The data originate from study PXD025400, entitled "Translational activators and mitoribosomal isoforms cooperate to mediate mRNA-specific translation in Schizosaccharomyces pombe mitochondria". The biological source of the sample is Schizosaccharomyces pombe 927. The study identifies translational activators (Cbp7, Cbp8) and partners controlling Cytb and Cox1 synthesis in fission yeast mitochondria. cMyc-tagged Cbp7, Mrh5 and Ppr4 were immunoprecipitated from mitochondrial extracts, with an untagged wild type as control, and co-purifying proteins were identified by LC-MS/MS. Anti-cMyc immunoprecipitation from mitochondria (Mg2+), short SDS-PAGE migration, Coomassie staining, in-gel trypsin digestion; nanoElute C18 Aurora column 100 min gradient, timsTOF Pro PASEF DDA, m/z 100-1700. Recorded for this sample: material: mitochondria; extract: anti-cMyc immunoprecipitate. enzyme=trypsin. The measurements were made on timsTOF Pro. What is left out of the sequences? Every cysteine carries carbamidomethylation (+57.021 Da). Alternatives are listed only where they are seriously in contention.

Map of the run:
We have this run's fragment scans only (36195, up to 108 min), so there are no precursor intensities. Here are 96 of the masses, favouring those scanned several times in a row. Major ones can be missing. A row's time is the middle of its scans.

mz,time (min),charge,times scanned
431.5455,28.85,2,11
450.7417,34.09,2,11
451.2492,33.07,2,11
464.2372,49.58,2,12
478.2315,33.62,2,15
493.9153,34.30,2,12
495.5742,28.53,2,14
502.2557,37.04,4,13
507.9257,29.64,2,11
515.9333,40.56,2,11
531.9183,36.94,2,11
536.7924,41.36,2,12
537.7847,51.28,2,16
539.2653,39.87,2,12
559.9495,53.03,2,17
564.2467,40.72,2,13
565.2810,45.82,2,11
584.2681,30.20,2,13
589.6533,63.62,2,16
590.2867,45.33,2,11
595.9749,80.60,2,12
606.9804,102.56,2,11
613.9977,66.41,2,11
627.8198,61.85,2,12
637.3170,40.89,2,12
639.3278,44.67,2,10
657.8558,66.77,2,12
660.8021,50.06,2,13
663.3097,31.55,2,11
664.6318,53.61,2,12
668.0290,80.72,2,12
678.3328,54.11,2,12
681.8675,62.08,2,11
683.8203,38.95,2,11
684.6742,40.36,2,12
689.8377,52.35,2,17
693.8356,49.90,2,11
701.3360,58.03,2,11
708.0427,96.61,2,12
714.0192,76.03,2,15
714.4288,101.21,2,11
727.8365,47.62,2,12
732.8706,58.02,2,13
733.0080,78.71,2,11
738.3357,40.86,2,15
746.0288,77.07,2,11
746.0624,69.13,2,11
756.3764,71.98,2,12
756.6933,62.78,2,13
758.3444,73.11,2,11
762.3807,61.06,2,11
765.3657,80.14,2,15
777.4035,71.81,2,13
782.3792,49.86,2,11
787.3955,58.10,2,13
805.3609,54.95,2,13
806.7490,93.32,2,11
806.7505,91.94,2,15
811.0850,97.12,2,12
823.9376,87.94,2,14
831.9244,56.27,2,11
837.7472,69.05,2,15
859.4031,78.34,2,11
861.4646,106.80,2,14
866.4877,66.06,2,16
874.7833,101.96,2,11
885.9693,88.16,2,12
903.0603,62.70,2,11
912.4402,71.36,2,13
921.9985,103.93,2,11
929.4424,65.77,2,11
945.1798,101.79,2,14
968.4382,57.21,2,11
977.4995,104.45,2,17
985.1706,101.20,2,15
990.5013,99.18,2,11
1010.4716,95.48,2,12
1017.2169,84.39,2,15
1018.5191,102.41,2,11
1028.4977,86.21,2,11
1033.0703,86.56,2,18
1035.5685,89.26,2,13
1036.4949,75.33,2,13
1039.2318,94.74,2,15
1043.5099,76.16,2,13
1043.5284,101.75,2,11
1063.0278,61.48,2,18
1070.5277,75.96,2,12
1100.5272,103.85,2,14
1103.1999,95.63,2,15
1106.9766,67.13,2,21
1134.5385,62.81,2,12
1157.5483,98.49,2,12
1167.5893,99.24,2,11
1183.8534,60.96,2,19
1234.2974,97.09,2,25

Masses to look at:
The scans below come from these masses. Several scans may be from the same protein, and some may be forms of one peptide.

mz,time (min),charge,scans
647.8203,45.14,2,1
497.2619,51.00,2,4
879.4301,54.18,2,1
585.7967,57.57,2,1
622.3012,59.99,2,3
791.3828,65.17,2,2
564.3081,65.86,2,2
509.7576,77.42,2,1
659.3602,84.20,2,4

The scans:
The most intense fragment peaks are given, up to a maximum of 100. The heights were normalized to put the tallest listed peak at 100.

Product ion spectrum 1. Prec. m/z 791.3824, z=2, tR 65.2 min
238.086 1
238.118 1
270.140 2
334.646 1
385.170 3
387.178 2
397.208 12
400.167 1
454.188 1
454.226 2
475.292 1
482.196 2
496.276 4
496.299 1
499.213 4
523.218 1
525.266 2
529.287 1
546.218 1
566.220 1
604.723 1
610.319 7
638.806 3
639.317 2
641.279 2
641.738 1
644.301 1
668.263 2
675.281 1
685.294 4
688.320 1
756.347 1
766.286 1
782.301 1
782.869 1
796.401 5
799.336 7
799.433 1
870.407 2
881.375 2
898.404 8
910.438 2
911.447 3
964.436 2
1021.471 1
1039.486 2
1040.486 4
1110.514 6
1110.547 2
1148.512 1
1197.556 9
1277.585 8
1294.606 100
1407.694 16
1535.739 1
Peptide: SSLPSAENWNVYSK
Certainty: secure, 99%
Peak annotations: 397.208 -> y3 | 496.276 -> y4 | 610.319 -> y5 | 796.401 -> y6 | 910.438 -> y7 | 1039.486 -> y8 | 1110.514 -> y9 | 1197.556 -> y10 | 1294.606 -> y11 | 1407.694 -> y12 | 1021.471 -> y8-H2O | 1277.585 -> y11-NH3 | 638.806 -> y11-H2O^2+ | 454.226 -> b5-H2O | 525.266 -> b6-H2O | 782.869 -> precursor-NH3^2+ | 385.170 -> internal-PSAE | 499.213 -> internal-PSAEN | 685.294 -> internal-PSAENW

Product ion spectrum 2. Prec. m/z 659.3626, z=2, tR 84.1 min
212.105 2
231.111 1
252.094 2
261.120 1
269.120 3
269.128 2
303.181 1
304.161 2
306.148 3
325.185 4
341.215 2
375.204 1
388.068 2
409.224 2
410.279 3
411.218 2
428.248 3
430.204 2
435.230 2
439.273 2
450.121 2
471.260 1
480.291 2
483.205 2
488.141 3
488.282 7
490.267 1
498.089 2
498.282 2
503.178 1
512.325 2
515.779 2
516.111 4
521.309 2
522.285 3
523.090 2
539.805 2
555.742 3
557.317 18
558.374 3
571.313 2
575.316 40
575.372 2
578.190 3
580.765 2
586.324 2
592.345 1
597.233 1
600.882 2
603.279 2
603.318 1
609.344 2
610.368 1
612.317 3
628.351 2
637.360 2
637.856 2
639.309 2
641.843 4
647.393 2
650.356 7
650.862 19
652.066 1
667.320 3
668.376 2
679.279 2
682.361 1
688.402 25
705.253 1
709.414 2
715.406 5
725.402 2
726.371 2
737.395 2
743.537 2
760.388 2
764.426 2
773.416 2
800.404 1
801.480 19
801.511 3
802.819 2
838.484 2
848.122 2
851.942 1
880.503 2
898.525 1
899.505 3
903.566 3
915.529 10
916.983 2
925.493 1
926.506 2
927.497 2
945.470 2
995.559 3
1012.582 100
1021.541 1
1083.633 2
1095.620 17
Peptide: GFTPNLLSLAER
Certainty: secure, 99%
Peak annotations: 304.161 -> y2 | 375.204 -> y3 | 488.282 -> y4 | 575.316 -> y5 | 688.402 -> y6 | 801.480 -> y7 | 915.529 -> y8 | 1012.582 -> y9 | 557.317 -> y10^2+ | 306.148 -> b3 | 471.260 -> y4-NH3 | 995.559 -> y9-NH3 | 498.282 -> y9-NH3^2+ | 1095.620 -> y10-H2O | 612.317 -> b6-H2O | 725.402 -> b7-H2O | 726.371 -> b7-NH3 | 926.506 -> b9-NH3 | 650.356 -> precursor-H2O^2+ | 212.105 -> internal-PN | 325.185 -> internal-PNL | 428.248 -> internal-NLLS

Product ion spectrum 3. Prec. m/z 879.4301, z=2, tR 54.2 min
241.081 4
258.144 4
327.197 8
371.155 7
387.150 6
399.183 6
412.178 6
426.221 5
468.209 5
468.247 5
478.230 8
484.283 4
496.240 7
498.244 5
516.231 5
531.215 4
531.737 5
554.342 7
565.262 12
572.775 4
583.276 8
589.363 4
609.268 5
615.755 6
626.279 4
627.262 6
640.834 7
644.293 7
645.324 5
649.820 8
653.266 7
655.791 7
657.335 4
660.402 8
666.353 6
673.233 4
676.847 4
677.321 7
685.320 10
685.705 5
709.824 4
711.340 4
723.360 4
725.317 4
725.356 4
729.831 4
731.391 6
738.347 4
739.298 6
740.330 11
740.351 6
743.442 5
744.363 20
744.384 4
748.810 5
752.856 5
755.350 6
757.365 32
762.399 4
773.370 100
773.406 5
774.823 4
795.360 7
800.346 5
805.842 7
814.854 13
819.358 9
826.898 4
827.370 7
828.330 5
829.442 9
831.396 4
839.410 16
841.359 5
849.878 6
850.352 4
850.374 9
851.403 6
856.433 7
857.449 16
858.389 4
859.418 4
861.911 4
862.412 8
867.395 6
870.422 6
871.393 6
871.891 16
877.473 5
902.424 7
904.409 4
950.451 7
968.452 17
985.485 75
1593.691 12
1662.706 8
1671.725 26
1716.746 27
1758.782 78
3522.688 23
Peptide: QEEKELVEPPTAESTA
Certainty: probable, 90%
Peak annotations: 773.370 -> y8 | 902.424 -> y9 | 387.150 -> b3 | 644.293 -> b5 | 757.365 -> b6 | 856.433 -> b7 | 985.485 -> b8 | 640.834 -> b11^2+ | 755.350 -> y8-H2O | 241.081 -> b2-NH3 | 626.279 -> b5-H2O | 627.262 -> b5-NH3 | 740.351 -> b6-NH3 | 839.410 -> b7-NH3 | 968.452 -> b8-NH3 | 870.422 -> precursor-H2O^2+ | 496.240 -> internal-PPTAE | 516.231 -> internal-EEKE | 583.276 -> internal-PPTAES

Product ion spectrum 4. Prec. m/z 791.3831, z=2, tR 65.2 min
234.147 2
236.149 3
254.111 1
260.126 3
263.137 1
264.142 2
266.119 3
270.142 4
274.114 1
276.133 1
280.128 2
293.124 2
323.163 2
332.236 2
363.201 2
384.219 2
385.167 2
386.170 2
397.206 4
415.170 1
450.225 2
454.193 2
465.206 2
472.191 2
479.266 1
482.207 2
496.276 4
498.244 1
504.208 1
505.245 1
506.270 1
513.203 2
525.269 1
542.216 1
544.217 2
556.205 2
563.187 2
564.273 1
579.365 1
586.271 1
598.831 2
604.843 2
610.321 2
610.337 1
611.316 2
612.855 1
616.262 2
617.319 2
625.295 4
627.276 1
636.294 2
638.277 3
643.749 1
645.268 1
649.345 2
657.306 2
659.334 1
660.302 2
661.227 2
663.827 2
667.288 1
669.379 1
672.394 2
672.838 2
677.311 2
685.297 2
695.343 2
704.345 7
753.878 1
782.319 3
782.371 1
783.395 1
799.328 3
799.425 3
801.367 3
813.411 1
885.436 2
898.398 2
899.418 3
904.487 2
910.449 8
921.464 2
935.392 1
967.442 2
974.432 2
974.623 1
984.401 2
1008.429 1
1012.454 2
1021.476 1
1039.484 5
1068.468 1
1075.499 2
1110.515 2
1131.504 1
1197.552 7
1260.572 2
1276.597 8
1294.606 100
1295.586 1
The same precursor as scan 1 and at about the same time. The peaks in common include scan 1's y3, y4, y5, y7, y8, y9, y10 and y11.
Peptide: SSLPSAENWNVYSK
Certainty: secure, 99%
Peak annotations: 234.147 -> y2 | 397.206 -> y3 | 496.276 -> y4 | 610.321 -> y5 | 910.449 -> y7 | 1039.484 -> y8 | 1110.515 -> y9 | 1197.552 -> y10 | 1294.606 -> y11 | 704.345 -> y12^2+ | 1021.476 -> y8-H2O | 1276.597 -> y11-H2O | 695.343 -> y12-H2O^2+ | 270.142 -> b3-H2O | 525.269 -> b6-H2O | 1068.468 -> b10-H2O | 782.371 -> precursor-H2O^2+ | 263.137 -> internal-VY | 415.170 -> internal-NWN | 544.217 -> internal-ENWN | 685.297 -> internal-PSAENW

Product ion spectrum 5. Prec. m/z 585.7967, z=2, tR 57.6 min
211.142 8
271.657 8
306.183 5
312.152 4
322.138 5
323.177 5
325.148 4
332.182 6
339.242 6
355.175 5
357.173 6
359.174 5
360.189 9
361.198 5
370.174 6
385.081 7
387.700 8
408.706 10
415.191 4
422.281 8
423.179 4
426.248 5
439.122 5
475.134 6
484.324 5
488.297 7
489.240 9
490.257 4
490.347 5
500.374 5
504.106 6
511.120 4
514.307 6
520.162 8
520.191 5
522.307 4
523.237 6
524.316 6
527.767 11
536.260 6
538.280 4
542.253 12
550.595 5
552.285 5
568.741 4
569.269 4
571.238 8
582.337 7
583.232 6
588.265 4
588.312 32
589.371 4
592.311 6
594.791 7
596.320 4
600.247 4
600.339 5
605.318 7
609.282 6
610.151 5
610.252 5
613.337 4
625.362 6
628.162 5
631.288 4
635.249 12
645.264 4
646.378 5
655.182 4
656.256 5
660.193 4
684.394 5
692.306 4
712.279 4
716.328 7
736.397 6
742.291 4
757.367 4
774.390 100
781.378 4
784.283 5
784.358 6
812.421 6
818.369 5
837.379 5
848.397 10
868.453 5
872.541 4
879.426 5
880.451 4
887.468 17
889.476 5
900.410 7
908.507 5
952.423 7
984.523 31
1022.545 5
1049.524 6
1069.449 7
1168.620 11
Peptide: GEPIWVNAER
Certainty: secure, 99%
Peak annotations: 489.240 -> y4 | 588.312 -> y5 | 774.390 -> y6 | 387.700 -> y6^2+ | 887.468 -> y7 | 984.523 -> y8 | 757.367 -> y6-NH3

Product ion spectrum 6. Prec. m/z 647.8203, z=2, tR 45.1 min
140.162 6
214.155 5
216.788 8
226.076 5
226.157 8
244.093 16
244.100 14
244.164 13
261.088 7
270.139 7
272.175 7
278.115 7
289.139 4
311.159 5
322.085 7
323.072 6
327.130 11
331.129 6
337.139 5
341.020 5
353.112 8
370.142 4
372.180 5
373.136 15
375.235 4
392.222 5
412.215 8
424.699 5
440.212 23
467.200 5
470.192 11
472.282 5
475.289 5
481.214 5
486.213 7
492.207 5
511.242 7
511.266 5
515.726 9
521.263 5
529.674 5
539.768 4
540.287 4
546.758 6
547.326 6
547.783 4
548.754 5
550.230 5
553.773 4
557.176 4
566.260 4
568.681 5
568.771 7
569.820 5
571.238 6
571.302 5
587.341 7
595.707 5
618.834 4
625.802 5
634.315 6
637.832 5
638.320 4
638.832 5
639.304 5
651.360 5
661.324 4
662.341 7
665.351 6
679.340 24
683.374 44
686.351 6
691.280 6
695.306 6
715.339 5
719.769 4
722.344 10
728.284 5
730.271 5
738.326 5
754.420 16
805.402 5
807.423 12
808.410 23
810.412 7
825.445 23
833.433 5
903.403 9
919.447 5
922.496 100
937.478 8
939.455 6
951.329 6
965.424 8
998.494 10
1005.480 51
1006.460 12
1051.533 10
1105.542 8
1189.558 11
Peptide: NEEPAAPNDLPK
Certainty: secure, 99%
Peak annotations: 244.164 -> y2 | 472.282 -> y4 | 683.374 -> y6 | 754.420 -> y7 | 825.445 -> y8 | 922.496 -> y9 | 1051.533 -> y10 | 244.093 -> b2 | 373.136 -> b3 | 470.192 -> b4 | 226.157 -> y2-H2O | 665.351 -> y6-H2O | 807.423 -> y8-H2O | 808.410 -> y8-NH3 | 639.304 -> precursor-NH3^2+ | 327.130 -> internal-PND | 440.212 -> internal-PNDL | 566.260 -> internal-PAAPND

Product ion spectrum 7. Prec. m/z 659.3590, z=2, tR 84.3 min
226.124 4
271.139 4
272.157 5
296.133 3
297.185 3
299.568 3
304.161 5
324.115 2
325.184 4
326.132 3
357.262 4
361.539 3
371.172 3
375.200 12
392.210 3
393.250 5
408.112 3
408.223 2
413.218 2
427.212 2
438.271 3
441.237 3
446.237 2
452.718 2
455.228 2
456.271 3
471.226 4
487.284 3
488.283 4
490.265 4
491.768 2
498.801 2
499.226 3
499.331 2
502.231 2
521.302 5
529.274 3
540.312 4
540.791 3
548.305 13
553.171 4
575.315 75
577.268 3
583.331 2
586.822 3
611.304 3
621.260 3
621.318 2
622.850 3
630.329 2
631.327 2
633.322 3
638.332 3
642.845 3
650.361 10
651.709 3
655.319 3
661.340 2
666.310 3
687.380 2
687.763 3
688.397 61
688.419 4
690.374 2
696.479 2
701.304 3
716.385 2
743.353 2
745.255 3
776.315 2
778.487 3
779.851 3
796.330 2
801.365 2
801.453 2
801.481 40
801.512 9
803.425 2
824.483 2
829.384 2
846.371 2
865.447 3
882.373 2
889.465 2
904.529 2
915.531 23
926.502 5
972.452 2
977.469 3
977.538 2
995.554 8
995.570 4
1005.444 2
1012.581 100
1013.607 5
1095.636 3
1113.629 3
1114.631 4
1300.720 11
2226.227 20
The same precursor as scan 2 and at about the same time. Recurring here: scan 2's y2, y3, y4, y5, y6, y7, y8 and y9.
Peptide: GFTPNLLSLAER
Certainty: secure, 99%
Peak annotations: 304.161 -> y2 | 375.200 -> y3 | 488.283 -> y4 | 575.315 -> y5 | 688.397 -> y6 | 801.481 -> y7 | 915.531 -> y8 | 1012.581 -> y9 | 1113.629 -> y10 | 630.329 -> b6 | 995.554 -> y9-NH3 | 1095.636 -> y10-H2O | 548.305 -> y10-H2O^2+ | 499.226 -> b5-H2O | 926.502 -> b9-NH3 | 650.361 -> precursor-H2O^2+ | 438.271 -> internal-PNLL

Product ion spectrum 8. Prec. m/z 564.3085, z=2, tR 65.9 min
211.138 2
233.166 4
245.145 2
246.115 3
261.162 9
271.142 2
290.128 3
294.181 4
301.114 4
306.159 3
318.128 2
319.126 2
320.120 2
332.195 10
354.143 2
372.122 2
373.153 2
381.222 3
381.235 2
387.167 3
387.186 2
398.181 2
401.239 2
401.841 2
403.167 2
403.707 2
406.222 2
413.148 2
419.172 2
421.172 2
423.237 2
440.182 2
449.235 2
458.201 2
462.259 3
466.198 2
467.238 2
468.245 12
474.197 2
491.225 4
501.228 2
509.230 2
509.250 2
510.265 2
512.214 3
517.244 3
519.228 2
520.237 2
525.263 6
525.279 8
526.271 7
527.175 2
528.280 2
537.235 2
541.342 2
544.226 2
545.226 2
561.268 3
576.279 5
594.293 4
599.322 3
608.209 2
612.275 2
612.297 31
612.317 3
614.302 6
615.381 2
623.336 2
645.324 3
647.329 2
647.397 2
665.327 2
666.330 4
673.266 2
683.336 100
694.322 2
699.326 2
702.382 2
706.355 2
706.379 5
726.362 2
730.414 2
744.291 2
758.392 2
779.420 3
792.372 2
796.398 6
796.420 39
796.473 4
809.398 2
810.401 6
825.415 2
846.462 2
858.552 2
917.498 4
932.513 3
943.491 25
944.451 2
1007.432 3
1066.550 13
Peptide: ALFIASGSSFK
Certainty: secure, 99%
Peak annotations: 294.181 -> y2 | 468.245 -> y4 | 525.263 -> y5 | 612.297 -> y6 | 683.336 -> y7 | 796.420 -> y8 | 943.491 -> y9 | 332.195 -> b3 | 594.293 -> y6-H2O | 665.327 -> y7-H2O | 233.166 -> internal-LF-CO | 261.162 -> internal-LF | 319.126 -> internal-SGSS

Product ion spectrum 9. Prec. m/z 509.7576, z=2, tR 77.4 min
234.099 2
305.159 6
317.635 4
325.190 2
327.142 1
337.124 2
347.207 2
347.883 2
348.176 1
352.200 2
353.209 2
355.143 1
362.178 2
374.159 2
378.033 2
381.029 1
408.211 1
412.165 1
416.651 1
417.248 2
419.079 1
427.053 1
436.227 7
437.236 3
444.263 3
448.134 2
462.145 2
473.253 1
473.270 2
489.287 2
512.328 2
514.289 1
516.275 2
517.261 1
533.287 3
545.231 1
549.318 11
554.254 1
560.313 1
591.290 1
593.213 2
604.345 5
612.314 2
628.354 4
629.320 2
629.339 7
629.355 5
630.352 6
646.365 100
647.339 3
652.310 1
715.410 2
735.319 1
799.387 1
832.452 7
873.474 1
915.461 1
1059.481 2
Peptide: DAWPLGGFR
Certainty: secure, 99%
Peak annotations: 436.227 -> y4 | 549.318 -> y5 | 646.365 -> y6 | 832.452 -> y7 | 305.159 -> y2-NH3 | 362.178 -> y3-NH3 | 629.339 -> y6-NH3 | 408.211 -> y7-NH3^2+ | 355.143 -> b3-H2O

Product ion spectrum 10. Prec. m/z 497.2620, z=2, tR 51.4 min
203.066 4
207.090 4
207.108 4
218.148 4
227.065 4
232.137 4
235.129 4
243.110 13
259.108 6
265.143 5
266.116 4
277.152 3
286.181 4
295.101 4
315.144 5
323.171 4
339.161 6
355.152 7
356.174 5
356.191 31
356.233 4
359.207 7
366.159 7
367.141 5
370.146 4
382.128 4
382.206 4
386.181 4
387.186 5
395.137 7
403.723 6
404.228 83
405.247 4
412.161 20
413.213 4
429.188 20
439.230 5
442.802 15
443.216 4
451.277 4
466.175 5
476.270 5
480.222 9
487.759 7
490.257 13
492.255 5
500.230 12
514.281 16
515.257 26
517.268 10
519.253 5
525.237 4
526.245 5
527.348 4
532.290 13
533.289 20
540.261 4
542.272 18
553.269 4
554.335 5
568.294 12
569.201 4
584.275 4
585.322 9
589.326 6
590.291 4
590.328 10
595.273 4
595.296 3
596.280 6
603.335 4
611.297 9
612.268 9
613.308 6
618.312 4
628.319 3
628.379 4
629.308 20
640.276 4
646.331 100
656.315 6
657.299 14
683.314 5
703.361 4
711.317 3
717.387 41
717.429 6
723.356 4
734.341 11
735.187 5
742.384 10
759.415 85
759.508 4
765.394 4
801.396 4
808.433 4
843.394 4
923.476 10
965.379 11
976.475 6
Peptide: AYLNQWAK
Certainty: secure, 99%
Peak annotations: 218.148 -> y2 | 404.228 -> y3 | 532.290 -> y4 | 646.331 -> y5 | 759.415 -> y6 | 590.291 -> b5 | 515.257 -> y4-NH3 | 629.308 -> y5-NH3 | 742.384 -> y6-NH3 | 356.191 -> internal-LNQ | 386.181 -> internal-QWA | 429.188 -> internal-NQW | 519.253 -> internal-YLNQ | 542.272 -> internal-LNQW

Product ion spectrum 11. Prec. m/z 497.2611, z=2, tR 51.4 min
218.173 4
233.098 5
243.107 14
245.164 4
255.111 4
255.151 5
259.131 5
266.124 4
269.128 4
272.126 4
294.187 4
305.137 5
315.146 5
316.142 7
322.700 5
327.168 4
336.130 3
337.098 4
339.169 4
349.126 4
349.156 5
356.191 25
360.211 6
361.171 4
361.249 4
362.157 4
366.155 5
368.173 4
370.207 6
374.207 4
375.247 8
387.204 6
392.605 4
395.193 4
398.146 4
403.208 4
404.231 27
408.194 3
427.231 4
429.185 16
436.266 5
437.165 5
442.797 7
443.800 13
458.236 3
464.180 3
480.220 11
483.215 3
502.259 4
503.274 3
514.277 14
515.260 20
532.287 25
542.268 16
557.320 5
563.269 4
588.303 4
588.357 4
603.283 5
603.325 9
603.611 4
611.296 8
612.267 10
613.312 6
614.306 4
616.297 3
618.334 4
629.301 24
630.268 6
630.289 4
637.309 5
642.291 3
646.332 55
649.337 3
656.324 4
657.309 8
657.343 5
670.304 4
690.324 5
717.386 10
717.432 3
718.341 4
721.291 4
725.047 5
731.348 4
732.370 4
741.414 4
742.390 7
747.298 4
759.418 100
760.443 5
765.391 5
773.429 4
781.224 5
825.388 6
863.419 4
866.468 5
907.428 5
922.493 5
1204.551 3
The same precursor as scan 10 and at about the same time. Recurring here: that scan's y3, y4, y5 and y6.
Peptide: AYLNQWAK
Certainty: secure, 99%
Peak annotations: 404.231 -> y3 | 532.287 -> y4 | 646.332 -> y5 | 759.418 -> y6 | 387.204 -> y3-NH3 | 514.277 -> y4-H2O | 515.260 -> y4-NH3 | 629.301 -> y5-NH3 | 742.390 -> y6-NH3 | 356.191 -> internal-LNQ

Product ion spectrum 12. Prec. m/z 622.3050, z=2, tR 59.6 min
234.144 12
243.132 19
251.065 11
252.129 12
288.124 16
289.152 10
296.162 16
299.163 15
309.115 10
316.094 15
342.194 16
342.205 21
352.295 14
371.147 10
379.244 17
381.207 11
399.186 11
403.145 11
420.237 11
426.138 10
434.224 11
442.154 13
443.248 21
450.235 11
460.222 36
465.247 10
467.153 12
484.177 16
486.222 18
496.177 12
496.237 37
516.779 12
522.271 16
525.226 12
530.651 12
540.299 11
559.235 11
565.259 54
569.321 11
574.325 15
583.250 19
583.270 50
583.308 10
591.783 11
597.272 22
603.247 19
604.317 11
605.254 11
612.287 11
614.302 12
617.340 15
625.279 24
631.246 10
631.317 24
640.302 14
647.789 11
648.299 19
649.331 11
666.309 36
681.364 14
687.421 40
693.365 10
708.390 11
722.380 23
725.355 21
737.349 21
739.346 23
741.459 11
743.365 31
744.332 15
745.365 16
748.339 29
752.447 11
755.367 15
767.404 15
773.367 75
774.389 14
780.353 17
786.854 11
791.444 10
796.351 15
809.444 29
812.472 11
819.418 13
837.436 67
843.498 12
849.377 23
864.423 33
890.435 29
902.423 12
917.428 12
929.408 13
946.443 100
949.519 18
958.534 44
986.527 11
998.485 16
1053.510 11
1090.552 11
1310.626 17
Peptide: ELVEPPTAESTA
Certainty: probable, 90%
Peak annotations: 773.367 -> y8 | 902.423 -> y9 | 243.132 -> b2 | 342.205 -> b3 | 837.436 -> b8 | 1053.510 -> b10 | 755.367 -> y8-H2O | 819.418 -> b8-H2O | 809.444 -> a8

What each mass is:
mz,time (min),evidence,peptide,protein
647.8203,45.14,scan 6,NEEPAAPNDLPK,spp27
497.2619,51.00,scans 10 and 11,AYLNQWAK,SPBC725.05c
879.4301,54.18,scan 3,QEEKELVEPPTAESTA,spp27
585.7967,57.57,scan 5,GEPIWVNAER,SPBC725.05c
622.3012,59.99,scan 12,ELVEPPTAESTA,spp27
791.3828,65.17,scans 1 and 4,SSLPSAENWNVYSK,SPBC725.05c
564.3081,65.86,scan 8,ALFIASGSSFK,SPBC725.05c
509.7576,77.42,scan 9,DAWPLGGFR,SPBC725.05c
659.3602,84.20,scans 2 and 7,GFTPNLLSLAER,SPBC725.05c

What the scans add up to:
- Scans 1, 2, 4, 5, 7, 8, 9, 10 and 11: 6 peptides of Uncharacterized pyrophosphatase/phosphodiesterase C725.05c (SPBC725.05c, O94323). These scans cover residues 21-28, 92-103, 167-176, 314-322, 342-355 and 412-422 of its 485 residues.
- Scans 3, 6 and 12: 3 peptides of Upstream activation factor subunit spp27 (spp27, O74503). These scans cover residues 206-233 of its 233 residues.